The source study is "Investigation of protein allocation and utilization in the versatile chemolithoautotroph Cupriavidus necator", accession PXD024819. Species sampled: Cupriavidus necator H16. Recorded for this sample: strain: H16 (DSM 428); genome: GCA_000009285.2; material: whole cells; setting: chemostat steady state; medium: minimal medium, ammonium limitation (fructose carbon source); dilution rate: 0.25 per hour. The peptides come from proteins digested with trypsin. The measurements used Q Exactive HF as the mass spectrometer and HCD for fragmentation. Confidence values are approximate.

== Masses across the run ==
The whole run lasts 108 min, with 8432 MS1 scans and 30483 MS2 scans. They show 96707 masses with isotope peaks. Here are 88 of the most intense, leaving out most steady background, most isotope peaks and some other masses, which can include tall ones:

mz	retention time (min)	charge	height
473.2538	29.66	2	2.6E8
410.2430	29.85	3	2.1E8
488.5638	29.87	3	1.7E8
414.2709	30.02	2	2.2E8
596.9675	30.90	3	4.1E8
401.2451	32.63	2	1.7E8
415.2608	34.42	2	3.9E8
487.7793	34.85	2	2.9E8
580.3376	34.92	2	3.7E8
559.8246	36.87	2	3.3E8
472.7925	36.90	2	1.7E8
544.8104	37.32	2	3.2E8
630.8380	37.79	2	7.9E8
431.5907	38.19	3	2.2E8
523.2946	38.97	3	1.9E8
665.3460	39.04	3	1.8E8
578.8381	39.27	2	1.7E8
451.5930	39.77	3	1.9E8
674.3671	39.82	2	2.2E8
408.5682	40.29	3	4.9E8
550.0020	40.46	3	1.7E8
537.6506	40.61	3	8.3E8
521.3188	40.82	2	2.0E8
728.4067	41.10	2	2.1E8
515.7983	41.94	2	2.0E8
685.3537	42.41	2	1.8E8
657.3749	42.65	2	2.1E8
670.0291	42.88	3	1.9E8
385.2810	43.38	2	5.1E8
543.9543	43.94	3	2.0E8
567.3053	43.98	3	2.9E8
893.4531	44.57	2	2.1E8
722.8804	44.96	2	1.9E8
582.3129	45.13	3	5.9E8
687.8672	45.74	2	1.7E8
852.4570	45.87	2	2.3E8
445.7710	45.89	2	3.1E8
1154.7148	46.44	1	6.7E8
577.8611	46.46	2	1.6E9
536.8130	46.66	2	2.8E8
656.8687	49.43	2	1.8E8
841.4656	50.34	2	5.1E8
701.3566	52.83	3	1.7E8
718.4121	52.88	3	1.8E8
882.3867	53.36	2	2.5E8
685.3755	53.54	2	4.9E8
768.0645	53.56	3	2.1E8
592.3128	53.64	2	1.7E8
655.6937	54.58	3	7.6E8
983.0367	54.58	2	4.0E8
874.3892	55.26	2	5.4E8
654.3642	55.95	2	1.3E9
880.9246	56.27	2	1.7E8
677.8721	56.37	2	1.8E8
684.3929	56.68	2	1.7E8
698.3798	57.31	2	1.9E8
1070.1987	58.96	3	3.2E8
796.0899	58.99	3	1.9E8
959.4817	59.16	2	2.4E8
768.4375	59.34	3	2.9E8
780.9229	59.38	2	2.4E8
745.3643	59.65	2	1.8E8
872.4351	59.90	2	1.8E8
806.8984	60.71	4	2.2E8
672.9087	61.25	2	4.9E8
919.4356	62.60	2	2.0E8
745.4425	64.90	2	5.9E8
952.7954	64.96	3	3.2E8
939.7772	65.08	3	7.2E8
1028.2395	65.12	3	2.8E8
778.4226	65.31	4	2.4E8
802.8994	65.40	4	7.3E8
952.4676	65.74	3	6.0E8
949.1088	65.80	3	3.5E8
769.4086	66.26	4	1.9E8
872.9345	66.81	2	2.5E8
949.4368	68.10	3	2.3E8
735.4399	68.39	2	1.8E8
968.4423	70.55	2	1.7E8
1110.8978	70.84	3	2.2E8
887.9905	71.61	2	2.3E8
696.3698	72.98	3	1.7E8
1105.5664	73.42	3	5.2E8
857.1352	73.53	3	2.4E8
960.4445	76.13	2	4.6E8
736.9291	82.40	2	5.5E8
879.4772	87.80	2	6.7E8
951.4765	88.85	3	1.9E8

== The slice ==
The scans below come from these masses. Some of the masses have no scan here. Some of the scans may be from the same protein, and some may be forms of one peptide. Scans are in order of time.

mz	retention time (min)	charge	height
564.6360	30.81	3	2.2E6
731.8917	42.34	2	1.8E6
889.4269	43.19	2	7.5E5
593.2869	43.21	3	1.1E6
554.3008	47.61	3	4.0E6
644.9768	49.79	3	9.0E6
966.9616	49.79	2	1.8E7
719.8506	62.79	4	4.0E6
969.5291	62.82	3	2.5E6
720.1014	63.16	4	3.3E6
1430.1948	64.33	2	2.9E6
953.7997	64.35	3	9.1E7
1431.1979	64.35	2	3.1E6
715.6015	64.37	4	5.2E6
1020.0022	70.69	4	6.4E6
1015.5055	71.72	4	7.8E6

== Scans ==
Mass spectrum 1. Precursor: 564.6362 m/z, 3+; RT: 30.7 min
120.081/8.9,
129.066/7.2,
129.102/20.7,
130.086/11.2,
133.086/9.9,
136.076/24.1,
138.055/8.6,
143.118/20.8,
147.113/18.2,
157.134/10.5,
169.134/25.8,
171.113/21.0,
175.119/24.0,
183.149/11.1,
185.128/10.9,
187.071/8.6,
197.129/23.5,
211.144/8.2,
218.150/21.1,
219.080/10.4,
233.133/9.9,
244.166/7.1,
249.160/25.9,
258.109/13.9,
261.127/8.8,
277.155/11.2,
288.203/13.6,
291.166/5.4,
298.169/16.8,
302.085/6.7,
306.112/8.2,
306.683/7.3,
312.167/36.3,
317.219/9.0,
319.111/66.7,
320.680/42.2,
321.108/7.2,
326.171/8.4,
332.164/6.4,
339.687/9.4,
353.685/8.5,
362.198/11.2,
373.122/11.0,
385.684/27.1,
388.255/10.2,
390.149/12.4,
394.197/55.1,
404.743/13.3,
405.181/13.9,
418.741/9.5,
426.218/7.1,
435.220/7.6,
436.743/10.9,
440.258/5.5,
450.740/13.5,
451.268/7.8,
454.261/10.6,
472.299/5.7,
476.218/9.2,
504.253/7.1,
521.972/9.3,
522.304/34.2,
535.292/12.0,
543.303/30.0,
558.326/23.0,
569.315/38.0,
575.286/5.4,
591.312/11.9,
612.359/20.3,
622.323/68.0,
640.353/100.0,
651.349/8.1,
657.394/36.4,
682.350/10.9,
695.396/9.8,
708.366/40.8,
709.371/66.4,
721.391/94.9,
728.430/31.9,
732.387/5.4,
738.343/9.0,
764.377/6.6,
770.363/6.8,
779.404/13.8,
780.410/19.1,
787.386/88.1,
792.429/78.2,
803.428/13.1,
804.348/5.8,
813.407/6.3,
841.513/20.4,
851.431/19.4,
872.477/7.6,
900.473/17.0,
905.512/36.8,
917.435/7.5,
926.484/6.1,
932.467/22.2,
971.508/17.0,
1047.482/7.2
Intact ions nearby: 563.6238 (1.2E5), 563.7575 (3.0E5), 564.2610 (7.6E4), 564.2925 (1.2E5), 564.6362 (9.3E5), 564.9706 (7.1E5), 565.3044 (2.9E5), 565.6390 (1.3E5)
Interpreted peaks:
147.113,y1
218.150,y2
317.219,y3
388.255,y4
535.292,y5
622.323,y6
721.391,y7
792.429,y8
905.512,y9
569.315,b6
640.353,b7
320.680,b7^2
787.386,b8
394.197,b8^2
900.473,b9
450.740,b9^2
971.508,b10
129.102,y1-18
130.086,y1-17
558.326,y6-64
657.394,y7-64
728.430,y8-64
841.513,y9-64
312.167,b7-17^2
770.363,b8-17
385.684,b8-17^2
612.359,a7
872.477,a9
543.303,precursor-64^3
129.066,int(GA)
143.118,int(LG-28)
157.134,int(LA-28)
171.113,int(LG)
185.128,int(LA)
219.080,int(AM[+15.9949])
233.133,int(M[+15.9949]L-28)
261.127,int(M[+15.9949]L)
306.112,int(SM[+15.9949]A)
332.164,int(AM[+15.9949]L)
405.181,int(AVSM[+15.9949])
Shortlist:
* GRLGANAM[+15.9949]LAVSM[+15.9949]AVAK: 0.99
Source protein: Enolase (eno, Q0KCE2)

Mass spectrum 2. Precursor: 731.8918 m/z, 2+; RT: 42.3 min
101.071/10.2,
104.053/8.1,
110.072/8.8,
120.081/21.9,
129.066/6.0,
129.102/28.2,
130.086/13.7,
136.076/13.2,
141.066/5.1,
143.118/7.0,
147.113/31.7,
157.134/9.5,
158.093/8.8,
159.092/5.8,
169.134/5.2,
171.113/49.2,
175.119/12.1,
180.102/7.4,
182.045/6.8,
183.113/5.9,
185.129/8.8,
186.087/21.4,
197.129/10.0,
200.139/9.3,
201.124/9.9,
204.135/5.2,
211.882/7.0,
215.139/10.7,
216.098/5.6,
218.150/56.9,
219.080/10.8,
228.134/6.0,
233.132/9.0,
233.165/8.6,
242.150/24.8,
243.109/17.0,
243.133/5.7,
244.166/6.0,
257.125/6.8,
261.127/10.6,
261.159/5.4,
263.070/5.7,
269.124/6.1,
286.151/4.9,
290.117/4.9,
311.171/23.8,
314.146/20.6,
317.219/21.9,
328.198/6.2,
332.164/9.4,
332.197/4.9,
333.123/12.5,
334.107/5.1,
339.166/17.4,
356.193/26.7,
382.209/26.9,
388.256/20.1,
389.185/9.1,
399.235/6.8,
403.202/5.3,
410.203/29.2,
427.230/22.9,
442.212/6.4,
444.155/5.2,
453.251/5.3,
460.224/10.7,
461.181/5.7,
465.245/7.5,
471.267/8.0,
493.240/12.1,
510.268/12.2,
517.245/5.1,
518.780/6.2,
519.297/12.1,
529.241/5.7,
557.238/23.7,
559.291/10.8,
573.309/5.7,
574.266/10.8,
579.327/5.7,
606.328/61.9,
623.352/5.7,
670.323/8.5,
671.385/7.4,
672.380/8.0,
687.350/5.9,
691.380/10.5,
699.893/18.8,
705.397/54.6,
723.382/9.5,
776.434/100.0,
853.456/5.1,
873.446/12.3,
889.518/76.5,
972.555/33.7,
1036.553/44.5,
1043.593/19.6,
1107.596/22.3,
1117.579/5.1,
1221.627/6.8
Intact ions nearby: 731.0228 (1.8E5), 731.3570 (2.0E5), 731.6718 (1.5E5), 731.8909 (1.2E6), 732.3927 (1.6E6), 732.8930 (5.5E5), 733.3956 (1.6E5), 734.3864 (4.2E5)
Against scan 1, the neutral mass is about 229.12 Da lighter. Recurring here: scan 1's y1, y2, y3 and y4.
Interpreted peaks:
147.113,y1
218.150,y2
317.219,y3
388.256,y4
519.297,y5
606.328,y6
705.397,y7
776.434,y8
889.518,y9
1036.553,y10
518.780,y10^2
1107.596,y11
1221.627,y12
171.113,b2
242.150,b3
356.193,b4
427.230,b5
574.266,b6
687.350,b7
129.102,y1-18
130.086,y1-17
200.139,y2-18
201.124,y2-17
972.555,y10-64
510.268,y10-17^2
1043.593,y11-64
339.166,b4-17
410.203,b5-17
557.238,b6-17
623.352,b7-64
670.323,b7-17
143.118,a2
328.198,a4
399.235,a5
699.893,precursor-64^2
723.382,precursor-17^2
101.071,int(GA-28)
129.066,int(GA)
157.134,int(LA-28)
158.093,int(AN-28)
185.129,int(LA)
186.087,int(AN)
219.080,int(AM[+15.9949])
233.132,int(M[+15.9949]L-28)
243.109,int(GAN)
257.125,int(ANA)
261.127,int(M[+15.9949]L)
290.117,int(SMA)
314.146,int(GANA)
332.164,int(AM[+15.9949]L)
333.123,int(NAM[+15.9949])
389.185,int(AVSM)
403.202,int(AM[+15.9949]LA)
104.053,imm. M
Shortlist:
* LGANAM[+15.9949]LAVSMAVAK: 0.99
Source protein: Enolase (eno, Q0KCE2)

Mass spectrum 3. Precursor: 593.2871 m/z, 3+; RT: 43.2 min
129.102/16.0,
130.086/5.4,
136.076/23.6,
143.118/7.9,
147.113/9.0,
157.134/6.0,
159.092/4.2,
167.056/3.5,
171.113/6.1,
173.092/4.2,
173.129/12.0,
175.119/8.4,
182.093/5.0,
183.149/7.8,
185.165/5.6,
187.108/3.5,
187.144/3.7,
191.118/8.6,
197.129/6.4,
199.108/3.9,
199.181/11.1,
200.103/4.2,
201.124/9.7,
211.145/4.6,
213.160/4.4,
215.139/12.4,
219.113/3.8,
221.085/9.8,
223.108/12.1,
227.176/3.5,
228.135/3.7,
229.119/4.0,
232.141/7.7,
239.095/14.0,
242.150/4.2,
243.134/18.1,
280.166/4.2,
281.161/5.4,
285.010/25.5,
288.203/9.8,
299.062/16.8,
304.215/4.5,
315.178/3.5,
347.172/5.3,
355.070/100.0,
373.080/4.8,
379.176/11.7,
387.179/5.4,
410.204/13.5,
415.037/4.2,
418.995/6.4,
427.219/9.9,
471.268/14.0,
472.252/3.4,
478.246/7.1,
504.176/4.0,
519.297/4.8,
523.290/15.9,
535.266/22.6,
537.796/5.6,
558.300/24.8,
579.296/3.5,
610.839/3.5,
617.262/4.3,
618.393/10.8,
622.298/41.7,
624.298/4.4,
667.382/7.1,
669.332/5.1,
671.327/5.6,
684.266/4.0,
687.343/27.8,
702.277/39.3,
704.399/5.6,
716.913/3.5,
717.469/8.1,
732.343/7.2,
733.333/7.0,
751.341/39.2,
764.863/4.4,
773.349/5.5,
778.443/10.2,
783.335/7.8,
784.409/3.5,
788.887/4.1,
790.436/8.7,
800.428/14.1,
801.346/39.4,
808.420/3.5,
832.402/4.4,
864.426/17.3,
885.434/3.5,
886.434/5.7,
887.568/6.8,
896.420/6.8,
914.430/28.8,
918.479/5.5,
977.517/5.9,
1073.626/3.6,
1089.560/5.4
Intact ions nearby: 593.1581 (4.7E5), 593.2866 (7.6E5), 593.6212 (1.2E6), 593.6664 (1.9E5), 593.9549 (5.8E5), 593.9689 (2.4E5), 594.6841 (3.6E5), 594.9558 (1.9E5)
Interpreted peaks:
175.119,y1
232.141,y2
379.176,y3
478.246,y4
535.266,y5
622.298,y6
751.341,y7
864.426,y8
977.517,y9
199.108,b2
427.219,b4
702.277,b6
801.346,b7
914.430,b8
315.178,y3-64
471.268,y5-64
558.300,y6-64
687.343,y7-64
733.333,y7-18
800.428,y8-64
280.166,b3-18
684.266,b6-18
783.335,b7-18
896.420,b8-18
171.113,a2
773.349,a7
886.434,a8
504.176,int(VEC[+57.0215]D)
Shortlist:
* PTVEC[+57.0215]DVLLESGVM[+15.9949]GR: 0.99
Source protein: Enolase (eno, Q0KCE2)

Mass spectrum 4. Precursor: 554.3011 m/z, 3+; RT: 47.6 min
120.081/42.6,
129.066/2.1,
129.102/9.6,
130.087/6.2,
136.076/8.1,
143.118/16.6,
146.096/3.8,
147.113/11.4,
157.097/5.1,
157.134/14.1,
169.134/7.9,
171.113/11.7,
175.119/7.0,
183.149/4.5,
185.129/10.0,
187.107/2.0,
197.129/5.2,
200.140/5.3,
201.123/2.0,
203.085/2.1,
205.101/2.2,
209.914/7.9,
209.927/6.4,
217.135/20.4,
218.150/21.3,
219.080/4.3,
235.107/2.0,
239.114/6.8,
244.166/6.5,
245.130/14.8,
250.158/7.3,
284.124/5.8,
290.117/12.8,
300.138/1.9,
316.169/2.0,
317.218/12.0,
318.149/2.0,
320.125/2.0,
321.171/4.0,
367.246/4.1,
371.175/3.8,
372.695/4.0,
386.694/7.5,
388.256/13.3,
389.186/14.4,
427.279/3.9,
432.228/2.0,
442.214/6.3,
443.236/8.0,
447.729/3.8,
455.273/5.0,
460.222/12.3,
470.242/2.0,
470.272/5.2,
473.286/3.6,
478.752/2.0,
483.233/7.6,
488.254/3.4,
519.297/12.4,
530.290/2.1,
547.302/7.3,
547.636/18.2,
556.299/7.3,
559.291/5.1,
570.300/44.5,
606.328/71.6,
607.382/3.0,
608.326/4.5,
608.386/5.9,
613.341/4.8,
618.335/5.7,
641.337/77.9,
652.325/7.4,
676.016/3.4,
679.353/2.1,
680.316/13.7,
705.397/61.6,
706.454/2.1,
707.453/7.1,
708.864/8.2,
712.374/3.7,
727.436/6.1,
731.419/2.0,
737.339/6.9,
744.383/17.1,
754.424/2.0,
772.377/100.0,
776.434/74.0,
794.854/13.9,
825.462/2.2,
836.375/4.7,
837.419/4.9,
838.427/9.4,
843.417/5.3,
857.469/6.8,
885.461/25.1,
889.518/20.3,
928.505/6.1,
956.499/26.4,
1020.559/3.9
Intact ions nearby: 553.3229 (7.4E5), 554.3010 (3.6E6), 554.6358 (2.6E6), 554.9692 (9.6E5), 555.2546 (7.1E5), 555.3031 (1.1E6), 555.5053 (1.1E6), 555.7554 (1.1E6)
Against scan 1, the neutral mass is about 31.01 Da lighter. Shared peaks include scan 1's y1, y2, y3 and y4.
Interpreted peaks:
147.113,y1
218.150,y2
317.218,y3
388.256,y4
519.297,y5
606.328,y6
705.397,y7
776.434,y8
889.518,y9
1020.559,y10
455.273,b5
570.300,b6
641.337,b7
321.171,b7^2
772.377,b8
386.694,b8^2
885.461,b9
443.236,b9^2
956.499,b10
478.752,b10^2
129.102,y1-18
130.087,y1-17
200.140,y2-18
201.123,y2-17
470.242,b10-17^2
427.279,a5
613.341,a7
744.383,a8
857.469,a9
928.505,a10
129.066,int(GA)
143.118,int(LG-28)
157.134,int(LA-28)
171.113,int(LG)
185.129,int(LA)
187.107,int(VS)
203.085,int(AM)
217.135,int(ML-28)
219.080,int(SM)
245.130,int(ML)
290.117,int(SMA)
300.138,int(VSM-18)
316.169,int(AML)
318.149,int(VSM)
389.186,int(AVSM)
Shortlist:
* GRLGAN[+0.9840]AMLAVSMAVAK: 0.99
Source protein: Enolase (eno, Q0KCE2)

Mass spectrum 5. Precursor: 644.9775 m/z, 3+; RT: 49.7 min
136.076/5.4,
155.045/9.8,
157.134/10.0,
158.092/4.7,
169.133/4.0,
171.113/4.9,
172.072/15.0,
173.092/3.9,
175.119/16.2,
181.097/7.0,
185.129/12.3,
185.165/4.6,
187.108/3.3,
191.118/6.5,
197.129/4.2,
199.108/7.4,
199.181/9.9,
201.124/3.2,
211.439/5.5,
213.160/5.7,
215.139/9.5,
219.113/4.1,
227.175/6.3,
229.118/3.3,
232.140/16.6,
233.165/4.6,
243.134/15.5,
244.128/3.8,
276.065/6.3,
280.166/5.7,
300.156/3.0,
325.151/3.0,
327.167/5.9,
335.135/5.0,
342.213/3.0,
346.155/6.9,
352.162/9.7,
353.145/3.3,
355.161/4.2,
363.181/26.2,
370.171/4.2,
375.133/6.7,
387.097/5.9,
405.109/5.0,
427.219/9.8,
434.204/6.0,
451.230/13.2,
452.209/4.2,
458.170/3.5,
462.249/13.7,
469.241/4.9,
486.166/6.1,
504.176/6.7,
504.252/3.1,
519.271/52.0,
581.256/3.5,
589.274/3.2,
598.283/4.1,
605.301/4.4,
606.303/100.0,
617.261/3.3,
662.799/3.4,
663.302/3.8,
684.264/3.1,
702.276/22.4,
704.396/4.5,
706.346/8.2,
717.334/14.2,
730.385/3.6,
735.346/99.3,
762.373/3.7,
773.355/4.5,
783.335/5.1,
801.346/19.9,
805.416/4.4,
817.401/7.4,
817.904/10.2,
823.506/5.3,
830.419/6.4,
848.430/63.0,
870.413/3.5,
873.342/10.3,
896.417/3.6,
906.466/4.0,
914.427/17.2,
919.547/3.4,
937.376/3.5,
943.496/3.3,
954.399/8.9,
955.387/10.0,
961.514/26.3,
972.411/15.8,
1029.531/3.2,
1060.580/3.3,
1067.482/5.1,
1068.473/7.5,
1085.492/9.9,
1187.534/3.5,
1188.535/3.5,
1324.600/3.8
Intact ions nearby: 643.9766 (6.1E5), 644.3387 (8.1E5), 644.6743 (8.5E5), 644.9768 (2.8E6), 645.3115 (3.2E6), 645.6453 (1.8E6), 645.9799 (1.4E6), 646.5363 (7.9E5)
Interpreted peaks:
175.119,y1
232.140,y2
363.181,y3
462.249,y4
519.271,y5
606.303,y6
735.346,y7
848.430,y8
961.514,y9
1060.580,y10
172.072,b2
370.171,b4
469.241,b5
598.283,b6
873.342,b8
972.411,b9
1085.492,b10
158.092,y1-17
346.155,y3-17
589.274,y6-17
717.334,y7-18
830.419,y8-18
943.496,y9-18
155.045,b2-17
352.162,b4-18
353.145,b4-17
451.230,b5-18
581.256,b6-17
954.399,b9-18
955.387,b9-17
1067.482,b10-18
1068.473,b10-17
171.113,int(PT-28)
181.097,int(PT-18)
185.165,int(VL-28)
199.108,int(PT)
199.181,int(LL-28)
201.124,int(TV)
213.160,int(VL)
215.139,int(LE-28)
227.175,int(LL)
229.118,int(VE)
243.134,int(LE)
244.128,int(SGV)
276.065,int(C[+57.0215]D)
375.133,int(C[+57.0215]DV)
387.097,int(EC[+57.0215]D-18)
405.109,int(EC[+57.0215]D)
427.219,int(PTVE)
504.176,int(VEC[+57.0215]D)
702.276,int(PTVEC[+57.0215]D)
Shortlist:
* GNPTVEC[+57.0215]DVLLESGVMGR: 0.99
Source protein: Enolase (eno, Q0KCE2)

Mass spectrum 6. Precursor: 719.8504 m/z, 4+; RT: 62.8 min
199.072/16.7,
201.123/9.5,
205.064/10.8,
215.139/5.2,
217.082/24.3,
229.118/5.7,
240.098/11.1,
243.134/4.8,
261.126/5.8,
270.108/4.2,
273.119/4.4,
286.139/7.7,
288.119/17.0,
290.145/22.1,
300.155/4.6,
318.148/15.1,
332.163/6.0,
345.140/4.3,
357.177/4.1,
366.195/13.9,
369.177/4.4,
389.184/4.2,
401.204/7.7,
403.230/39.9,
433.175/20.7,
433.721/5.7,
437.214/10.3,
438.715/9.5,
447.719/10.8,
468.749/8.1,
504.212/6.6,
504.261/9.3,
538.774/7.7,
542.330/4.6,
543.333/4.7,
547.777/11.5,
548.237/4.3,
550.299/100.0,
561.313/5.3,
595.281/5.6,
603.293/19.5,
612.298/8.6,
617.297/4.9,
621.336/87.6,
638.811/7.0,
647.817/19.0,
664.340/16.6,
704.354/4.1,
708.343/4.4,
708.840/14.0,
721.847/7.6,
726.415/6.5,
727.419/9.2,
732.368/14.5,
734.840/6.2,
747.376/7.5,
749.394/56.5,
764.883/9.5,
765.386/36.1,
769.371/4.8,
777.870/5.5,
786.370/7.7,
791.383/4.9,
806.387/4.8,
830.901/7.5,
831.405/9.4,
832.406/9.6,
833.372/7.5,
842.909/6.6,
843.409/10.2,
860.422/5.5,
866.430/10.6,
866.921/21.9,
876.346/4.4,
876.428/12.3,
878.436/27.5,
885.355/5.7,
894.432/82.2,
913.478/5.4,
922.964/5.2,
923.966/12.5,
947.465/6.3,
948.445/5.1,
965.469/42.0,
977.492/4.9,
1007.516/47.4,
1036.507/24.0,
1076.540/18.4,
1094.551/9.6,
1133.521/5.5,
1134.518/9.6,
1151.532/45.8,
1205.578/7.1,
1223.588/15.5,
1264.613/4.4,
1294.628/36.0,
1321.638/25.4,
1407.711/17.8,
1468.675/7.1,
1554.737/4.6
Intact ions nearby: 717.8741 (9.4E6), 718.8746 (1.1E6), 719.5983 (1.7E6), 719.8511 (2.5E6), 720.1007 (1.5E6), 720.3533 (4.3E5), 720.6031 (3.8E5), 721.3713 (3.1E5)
Interpreted peaks:
290.145,y2
403.230,y3
621.336,y5
749.394,y6
878.436,y7
965.469,y8
1036.507,y9
1151.532,y10
1264.613,y11
1321.638,y12
1468.675,y13
734.840,y13^2
791.383,y14^2
300.155,b3
437.214,b4
550.299,b5
664.340,b6
765.386,b7
894.432,b8
447.719,b8^2
1007.516,b9
504.261,b9^2
1094.551,b10
547.777,b10^2
1223.588,b11
612.298,b11^2
1294.628,b12
647.817,b12^2
1407.711,b13
704.354,b13^2
1554.737,b14
777.870,b14^2
806.387,b15^2
273.119,y2-17
732.368,y6-17
366.195,y6-18^2
860.422,y7-18
947.465,y8-18
948.445,y8-17
1133.521,y10-18
747.376,b7-18
876.428,b8-18
438.715,b8-18^2
1076.540,b10-18
538.774,b10-18^2
1205.578,b11-18
603.293,b11-18^2
638.811,b12-18^2
769.371,b14-17^2
199.072,int(SE-18)
201.123,int(IS)
205.064,int(M[+15.9949]G)
215.139,int(EI-28)
217.082,int(SE)
229.118,int(VE)
243.134,int(EI)
261.126,int(IM[+15.9949])
270.108,int(SEA-18)
286.139,int(GLD)
288.119,int(SEA)
318.148,int(IM[+15.9949]G)
332.163,int(AIM[+15.9949])
345.140,int(NTE)
357.177,int(GLDA)
389.184,int(AIM[+15.9949]G)
401.204,int(ISEA)
433.175,int(M[+15.9949]GLD)
1134.518,y10-18+i
Shortlist:
* AVEHINTEISEAIM[+15.9949]GLDASEQAFLDR isolated at M+1: 0.99
Source protein: Enolase (eno, Q0KCE2)

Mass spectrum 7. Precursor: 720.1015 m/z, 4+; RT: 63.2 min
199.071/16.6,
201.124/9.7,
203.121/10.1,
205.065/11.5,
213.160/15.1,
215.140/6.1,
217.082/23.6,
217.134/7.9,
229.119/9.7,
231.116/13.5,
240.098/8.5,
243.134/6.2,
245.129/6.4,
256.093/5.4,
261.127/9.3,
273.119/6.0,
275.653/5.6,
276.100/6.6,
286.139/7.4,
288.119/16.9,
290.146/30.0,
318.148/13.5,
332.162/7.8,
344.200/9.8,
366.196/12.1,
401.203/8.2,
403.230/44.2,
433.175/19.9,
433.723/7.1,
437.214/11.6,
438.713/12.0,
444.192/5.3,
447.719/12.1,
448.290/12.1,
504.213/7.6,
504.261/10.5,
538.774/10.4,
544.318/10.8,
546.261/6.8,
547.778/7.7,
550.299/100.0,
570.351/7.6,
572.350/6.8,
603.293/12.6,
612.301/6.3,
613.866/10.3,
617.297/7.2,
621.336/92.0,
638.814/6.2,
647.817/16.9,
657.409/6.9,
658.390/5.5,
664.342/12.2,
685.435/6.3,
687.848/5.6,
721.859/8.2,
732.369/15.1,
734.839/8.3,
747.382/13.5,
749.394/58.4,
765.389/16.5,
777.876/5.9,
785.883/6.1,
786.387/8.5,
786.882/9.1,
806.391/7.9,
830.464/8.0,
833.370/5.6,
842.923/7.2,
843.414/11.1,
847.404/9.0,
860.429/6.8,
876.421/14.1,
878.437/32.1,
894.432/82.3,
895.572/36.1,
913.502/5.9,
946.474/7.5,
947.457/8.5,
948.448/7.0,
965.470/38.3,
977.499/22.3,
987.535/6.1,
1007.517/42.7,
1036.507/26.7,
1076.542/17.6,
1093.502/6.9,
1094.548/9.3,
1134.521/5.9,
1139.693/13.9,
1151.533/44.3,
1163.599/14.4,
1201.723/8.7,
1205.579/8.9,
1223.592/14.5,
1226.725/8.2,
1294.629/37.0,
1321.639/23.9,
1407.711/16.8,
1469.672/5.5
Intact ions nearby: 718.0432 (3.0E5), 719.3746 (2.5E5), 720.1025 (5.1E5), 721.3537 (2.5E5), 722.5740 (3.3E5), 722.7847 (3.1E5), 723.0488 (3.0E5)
Interpreted peaks:
290.146,y2
403.230,y3
621.336,y5
749.394,y6
878.437,y7
965.470,y8
1036.507,y9
1151.533,y10
1321.639,y12
734.839,y13^2
437.214,b4
550.299,b5
275.653,b5^2
664.342,b6
765.389,b7
894.432,b8
447.719,b8^2
1007.517,b9
504.261,b9^2
1094.548,b10
547.778,b10^2
1223.592,b11
612.301,b11^2
1294.629,b12
647.817,b12^2
1407.711,b13
777.876,b14^2
806.391,b15^2
273.119,y2-17
732.369,y6-17
366.196,y6-18^2
860.429,y7-18
947.457,y8-18
948.448,y8-17
747.382,b7-18
876.421,b8-18
438.713,b8-18^2
1076.542,b10-18
538.774,b10-18^2
1205.579,b11-18
603.293,b11-18^2
638.814,b12-18^2
199.071,int(SE-18)
201.124,int(IS)
205.065,int(M[+15.9949]G)
215.140,int(EI-28)
217.082,int(SE)
229.119,int(VE)
243.134,int(EI)
261.127,int(IM[+15.9949])
286.139,int(GLD)
288.119,int(SEA)
318.148,int(IM[+15.9949]G)
332.162,int(AIM[+15.9949])
401.203,int(ISEA)
433.175,int(M[+15.9949]GLD)
Shortlist:
* AVEHINTEISEAIM[+15.9949]GLDASEQAFLDR isolated at M+2: 0.99
Source protein: Enolase (eno, Q0KCE2)

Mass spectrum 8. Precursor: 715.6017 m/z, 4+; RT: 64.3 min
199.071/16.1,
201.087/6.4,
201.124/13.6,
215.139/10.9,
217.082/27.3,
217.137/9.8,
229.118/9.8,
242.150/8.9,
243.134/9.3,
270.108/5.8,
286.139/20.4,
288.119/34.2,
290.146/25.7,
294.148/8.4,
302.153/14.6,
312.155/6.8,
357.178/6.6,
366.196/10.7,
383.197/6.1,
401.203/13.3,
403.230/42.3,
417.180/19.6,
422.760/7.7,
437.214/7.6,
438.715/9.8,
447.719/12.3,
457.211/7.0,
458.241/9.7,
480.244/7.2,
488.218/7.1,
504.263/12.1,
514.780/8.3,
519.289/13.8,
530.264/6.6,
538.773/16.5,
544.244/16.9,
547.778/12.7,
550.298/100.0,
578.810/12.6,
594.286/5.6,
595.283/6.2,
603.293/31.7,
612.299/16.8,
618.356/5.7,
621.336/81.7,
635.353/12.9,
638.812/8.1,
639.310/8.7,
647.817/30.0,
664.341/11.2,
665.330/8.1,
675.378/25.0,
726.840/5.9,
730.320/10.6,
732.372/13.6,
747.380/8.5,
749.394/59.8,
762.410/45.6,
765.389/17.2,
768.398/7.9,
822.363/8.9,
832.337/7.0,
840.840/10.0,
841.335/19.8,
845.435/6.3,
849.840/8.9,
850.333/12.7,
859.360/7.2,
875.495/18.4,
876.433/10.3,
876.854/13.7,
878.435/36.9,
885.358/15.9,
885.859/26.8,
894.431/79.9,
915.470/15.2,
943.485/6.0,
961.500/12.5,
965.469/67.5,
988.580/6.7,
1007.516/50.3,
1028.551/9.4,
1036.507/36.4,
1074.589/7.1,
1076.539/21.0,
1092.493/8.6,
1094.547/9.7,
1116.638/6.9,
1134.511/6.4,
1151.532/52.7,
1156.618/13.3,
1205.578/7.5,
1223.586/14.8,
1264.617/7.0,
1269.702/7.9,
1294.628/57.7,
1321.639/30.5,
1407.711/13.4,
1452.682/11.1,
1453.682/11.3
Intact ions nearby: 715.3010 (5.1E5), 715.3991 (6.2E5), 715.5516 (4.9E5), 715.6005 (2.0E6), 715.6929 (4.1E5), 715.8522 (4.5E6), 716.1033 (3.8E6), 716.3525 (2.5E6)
Interpreted peaks:
290.146,y2
403.230,y3
621.336,y5
749.394,y6
878.435,y7
965.469,y8
1036.507,y9
1151.532,y10
1264.617,y11
1321.639,y12
1452.682,y13
726.840,y13^2
437.214,b4
550.298,b5
664.341,b6
765.389,b7
383.197,b7^2
894.431,b8
447.719,b8^2
1007.516,b9
504.263,b9^2
1094.547,b10
547.778,b10^2
1223.586,b11
612.299,b11^2
1294.628,b12
647.817,b12^2
1407.711,b13
732.372,y6-17
366.196,y6-18^2
1134.511,y10-17
747.380,b7-18
438.715,b8-18^2
1076.539,b10-18
538.773,b10-18^2
1205.578,b11-18
603.293,b11-18^2
638.812,b12-18^2
639.310,b12-17^2
199.071,int(SE-18)
201.087,int(EA)
201.124,int(IS)
215.139,int(EI-28)
217.082,int(SE)
229.118,int(VE)
243.134,int(EI)
270.108,int(SEA-18)
286.139,int(GLD)
288.119,int(SEA)
302.153,int(IMG)
357.178,int(GLDA)
401.203,int(ISEA)
417.180,int(MGLD)
1453.682,y13+i
Shortlist:
* AVEHINTEISEAIMGLDASEQAFLDR: 0.99
Source protein: Enolase (eno, Q0KCE2)

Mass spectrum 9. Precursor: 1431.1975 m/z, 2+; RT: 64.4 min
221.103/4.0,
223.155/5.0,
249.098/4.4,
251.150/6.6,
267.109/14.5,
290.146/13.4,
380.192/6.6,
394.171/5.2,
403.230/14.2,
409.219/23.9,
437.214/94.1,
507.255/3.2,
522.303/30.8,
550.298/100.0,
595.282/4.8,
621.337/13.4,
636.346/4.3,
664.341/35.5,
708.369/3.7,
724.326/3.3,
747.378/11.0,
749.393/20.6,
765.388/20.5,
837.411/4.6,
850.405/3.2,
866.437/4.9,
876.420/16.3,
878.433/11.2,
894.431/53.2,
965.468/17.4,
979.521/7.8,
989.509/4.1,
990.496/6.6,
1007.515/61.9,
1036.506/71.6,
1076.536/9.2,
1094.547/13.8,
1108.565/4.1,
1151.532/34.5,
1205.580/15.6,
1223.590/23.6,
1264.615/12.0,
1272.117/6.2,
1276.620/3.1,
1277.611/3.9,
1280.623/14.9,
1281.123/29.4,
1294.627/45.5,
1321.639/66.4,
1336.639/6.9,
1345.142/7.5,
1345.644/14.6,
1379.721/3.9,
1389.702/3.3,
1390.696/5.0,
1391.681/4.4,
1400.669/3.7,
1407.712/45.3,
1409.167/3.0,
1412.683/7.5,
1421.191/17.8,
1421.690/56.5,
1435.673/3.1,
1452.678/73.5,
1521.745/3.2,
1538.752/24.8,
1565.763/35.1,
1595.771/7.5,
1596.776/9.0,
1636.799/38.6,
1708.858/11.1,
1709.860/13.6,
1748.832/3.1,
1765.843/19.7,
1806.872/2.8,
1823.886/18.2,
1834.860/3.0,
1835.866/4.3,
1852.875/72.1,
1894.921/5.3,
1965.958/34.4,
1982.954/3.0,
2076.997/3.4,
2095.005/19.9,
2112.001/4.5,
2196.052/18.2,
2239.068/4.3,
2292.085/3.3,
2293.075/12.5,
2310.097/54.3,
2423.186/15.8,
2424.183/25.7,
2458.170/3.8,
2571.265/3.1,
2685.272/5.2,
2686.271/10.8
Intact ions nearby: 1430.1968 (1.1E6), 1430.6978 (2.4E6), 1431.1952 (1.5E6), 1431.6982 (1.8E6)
Interpreted peaks:
290.146,y2
403.230,y3
621.337,y5
749.393,y6
878.433,y7
965.468,y8
1036.506,y9
1151.532,y10
1264.615,y11
1321.639,y12
1452.678,y13
1565.763,y14
1636.799,y15
1765.843,y16
1852.875,y17
1965.958,y18
2095.005,y19
2196.052,y20
2423.186,y22
1280.623,y23^2
1345.142,y24^2
437.214,b4
550.298,b5
664.341,b6
765.388,b7
894.431,b8
1007.515,b9
1094.547,b10
1223.590,b11
1294.627,b12
1407.712,b13
1538.752,b14
1595.771,b15
1708.858,b16
1823.886,b17
1894.921,b18
2239.068,b21
2310.097,b22
2685.272,b25
1834.860,y17-18
2076.997,y19-18
1272.117,y23-17^2
1336.639,y24-17^2
747.378,b7-18
876.420,b8-18
989.509,b9-18
990.496,b9-17
1076.536,b10-18
1205.580,b11-18
1276.620,b12-18
1277.611,b12-17
1389.702,b13-18
1390.696,b13-17
1806.872,b17-17
2292.085,b22-18
2293.075,b22-17
409.219,a4
522.303,a5
636.346,a6
866.437,a8
979.521,a9
1379.721,a13
1421.191,precursor-18^2
1421.690,precursor-17^2
223.155,int(HI-28)
249.098,int(EH-18)
251.150,int(HI)
267.109,int(EH)
380.192,int(EHI)
1281.123,y23^2+i
1345.644,y24^2+i
1596.776,b15+i
1709.860,b16+i
1835.866,y17-18+i
2424.183,y22+i
2686.271,b25+i
Shortlist:
* AVEHINTEISEAIMGLDASEQAFLDR isolated at M+2: 0.99
Source protein: Enolase (eno, Q0KCE2)

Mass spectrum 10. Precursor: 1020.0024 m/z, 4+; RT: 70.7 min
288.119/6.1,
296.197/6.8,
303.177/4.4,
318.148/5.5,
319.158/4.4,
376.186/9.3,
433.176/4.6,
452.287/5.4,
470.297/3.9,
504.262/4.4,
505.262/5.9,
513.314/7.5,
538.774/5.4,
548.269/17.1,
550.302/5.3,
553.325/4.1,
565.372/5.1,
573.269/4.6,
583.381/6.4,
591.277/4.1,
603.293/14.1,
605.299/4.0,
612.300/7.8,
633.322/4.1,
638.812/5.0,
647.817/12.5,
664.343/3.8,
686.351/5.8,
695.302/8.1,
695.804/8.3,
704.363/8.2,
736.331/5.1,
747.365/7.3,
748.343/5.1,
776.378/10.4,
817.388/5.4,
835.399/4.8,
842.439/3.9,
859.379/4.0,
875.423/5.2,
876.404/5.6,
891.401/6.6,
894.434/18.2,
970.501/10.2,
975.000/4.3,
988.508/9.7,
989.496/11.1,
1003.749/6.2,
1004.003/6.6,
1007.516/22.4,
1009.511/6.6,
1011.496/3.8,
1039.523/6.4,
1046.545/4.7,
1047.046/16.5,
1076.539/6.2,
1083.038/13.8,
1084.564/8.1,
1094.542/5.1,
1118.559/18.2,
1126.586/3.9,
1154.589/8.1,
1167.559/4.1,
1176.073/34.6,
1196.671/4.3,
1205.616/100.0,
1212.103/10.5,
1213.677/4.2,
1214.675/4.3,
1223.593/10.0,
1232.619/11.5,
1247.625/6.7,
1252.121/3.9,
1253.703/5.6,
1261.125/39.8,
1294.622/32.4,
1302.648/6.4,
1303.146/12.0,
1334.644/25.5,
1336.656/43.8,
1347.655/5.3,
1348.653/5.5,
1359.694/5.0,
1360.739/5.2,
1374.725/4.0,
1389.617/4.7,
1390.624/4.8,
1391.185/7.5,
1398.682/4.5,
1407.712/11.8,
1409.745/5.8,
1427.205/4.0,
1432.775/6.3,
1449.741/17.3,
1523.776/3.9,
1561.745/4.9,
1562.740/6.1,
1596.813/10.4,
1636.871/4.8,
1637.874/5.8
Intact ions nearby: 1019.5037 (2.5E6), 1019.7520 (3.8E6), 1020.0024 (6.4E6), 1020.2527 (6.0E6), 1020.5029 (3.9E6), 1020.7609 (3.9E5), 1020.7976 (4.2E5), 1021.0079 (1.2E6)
Interpreted peaks:
548.269,y5
776.378,y7
891.401,y8
1374.725,y12
975.000,y17^2
1039.523,y18^2
1083.038,y19^2
1118.559,y20^2
1176.073,y21^2
1232.619,y22^2
1261.125,y23^2
1334.644,y24^2
1391.185,y25^2
550.302,b5
664.343,b6
894.434,b8
1007.516,b9
504.262,b9^2
1094.542,b10
1223.593,b11
612.300,b11^2
1294.622,b12
647.817,b12^2
1407.712,b13
704.363,b13^2
1167.559,y21-17^2
1252.121,y23-18^2
1302.648,y24-64^2
989.496,b9-18
1076.539,b10-18
538.774,b10-18^2
603.293,b11-18^2
638.812,b12-18^2
288.119,int(SEA)
318.148,int(IM[+15.9949]G)
376.186,int(FLD)
433.176,int(M[+15.9949]GLD)
1303.146,y24-64^2+i
Shortlist:
* AVEHINTEISEAIM[+15.9949]GLDASEQAFLDRTLIDLDGTENK isolated at M+2: 0.99
Source protein: Enolase (eno, Q0KCE2)

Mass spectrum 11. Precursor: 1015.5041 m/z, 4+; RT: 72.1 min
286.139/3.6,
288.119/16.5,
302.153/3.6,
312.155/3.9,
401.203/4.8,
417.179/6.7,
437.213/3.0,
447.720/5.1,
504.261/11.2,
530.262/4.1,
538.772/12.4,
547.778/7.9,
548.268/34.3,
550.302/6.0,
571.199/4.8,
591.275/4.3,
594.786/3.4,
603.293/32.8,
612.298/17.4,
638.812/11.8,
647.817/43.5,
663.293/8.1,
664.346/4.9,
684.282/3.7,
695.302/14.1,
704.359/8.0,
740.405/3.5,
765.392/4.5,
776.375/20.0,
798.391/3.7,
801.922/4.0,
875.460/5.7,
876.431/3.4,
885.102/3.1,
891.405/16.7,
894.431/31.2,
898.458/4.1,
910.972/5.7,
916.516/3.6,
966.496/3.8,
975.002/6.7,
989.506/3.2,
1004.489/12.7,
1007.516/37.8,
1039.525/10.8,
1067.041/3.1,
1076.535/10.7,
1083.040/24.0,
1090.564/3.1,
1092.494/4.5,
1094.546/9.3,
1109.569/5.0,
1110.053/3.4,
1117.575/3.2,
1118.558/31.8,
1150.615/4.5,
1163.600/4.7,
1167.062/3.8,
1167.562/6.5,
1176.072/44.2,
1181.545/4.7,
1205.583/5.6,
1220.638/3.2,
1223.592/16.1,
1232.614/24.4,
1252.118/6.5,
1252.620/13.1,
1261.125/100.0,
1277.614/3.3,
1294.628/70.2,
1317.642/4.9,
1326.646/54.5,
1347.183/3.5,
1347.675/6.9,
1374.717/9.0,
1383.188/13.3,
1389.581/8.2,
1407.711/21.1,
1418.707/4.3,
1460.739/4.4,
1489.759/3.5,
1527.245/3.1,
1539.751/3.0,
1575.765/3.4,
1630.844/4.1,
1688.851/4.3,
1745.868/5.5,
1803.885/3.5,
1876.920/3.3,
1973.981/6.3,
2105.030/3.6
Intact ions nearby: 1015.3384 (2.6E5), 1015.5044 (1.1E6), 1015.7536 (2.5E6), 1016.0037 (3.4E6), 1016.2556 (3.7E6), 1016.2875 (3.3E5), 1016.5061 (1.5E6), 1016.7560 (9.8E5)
Against scan 8, the neutral mass is about 1199.61 Da heavier. Shared peaks include scan 8's b9^2, b10, b10^2, b11, b11^2, b12, b12^2 and b13. Moved by the same mass, divided by the ion's charge: that scan's y2 to 1489.759 (y13 here), y13^2 to 1326.646 (y24^2 here).
Interpreted peaks:
548.268,y5
663.293,y6
776.375,y7
891.405,y8
1004.489,y9
1117.575,y10
1374.717,y12
1489.759,y13
801.922,y14^2
875.460,y15^2
910.972,y16^2
975.002,y17^2
1039.525,y18^2
1083.040,y19^2
1118.558,y20^2
1176.072,y21^2
1232.614,y22^2
1261.125,y23^2
1326.646,y24^2
1383.188,y25^2
1418.707,y26^2
437.213,b4
550.302,b5
664.346,b6
765.392,b7
894.431,b8
447.720,b8^2
1007.516,b9
504.261,b9^2
1094.546,b10
547.778,b10^2
1223.592,b11
612.298,b11^2
1294.628,b12
647.817,b12^2
1407.711,b13
704.359,b13^2
798.391,b15^2
530.262,y5-18
966.496,y17-17^2
1110.053,y20-17^2
1167.062,y21-18^2
1167.562,y21-17^2
1252.118,y23-18^2
1252.620,y23-17^2
1317.642,y24-18^2
989.506,b9-18
1076.535,b10-18
538.772,b10-18^2
1205.583,b11-18
603.293,b11-18^2
638.812,b12-18^2
1876.920,b18-18
286.139,int(GLD)
288.119,int(SEA)
302.153,int(IMG)
401.203,int(ISEA)
417.179,int(MGLD)
Shortlist:
* AVEHINTEISEAIMGLDASEQAFLDRTLIDLDGTENK: 0.99
Source protein: Enolase (eno, Q0KCE2)

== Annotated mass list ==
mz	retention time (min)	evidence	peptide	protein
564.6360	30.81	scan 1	GRLGANAM[+15.9949]LAVSM[+15.9949]AVAK	eno
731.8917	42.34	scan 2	LGANAM[+15.9949]LAVSMAVAK	eno
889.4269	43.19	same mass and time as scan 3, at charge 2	PTVEC[+57.0215]DVLLESGVM[+15.9949]GR	eno
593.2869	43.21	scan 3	PTVEC[+57.0215]DVLLESGVM[+15.9949]GR	eno
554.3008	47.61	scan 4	GRLGAN[+0.9840]AMLAVSMAVAK	eno
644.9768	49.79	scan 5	GNPTVEC[+57.0215]DVLLESGVMGR	eno
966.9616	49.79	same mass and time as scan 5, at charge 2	GNPTVEC[+57.0215]DVLLESGVMGR	eno
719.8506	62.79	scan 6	AVEHINTEISEAIM[+15.9949]GLDASEQAFLDR isolated at M+1	eno
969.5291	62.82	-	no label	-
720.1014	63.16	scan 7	AVEHINTEISEAIM[+15.9949]GLDASEQAFLDR isolated at M+2	eno
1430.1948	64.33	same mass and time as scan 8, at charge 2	AVEHINTEISEAIMGLDASEQAFLDR	eno
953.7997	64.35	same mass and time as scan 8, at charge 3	AVEHINTEISEAIMGLDASEQAFLDR	eno
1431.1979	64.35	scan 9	AVEHINTEISEAIMGLDASEQAFLDR isolated at M+2	eno
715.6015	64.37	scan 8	AVEHINTEISEAIMGLDASEQAFLDR	eno
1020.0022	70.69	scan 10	AVEHINTEISEAIM[+15.9949]GLDASEQAFLDRTLIDLDGTENK isolated at M+2	eno
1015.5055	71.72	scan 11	AVEHINTEISEAIMGLDASEQAFLDRTLIDLDGTENK	eno

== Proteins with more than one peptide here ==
- Scans 1, 2, 3, 4, 5, 6, 7, 8, 9, 10 and 11: 6 peptides of Enolase (eno, Q0KCE2). These scans cover residues 17-34 and 67-120 of its 429 residues.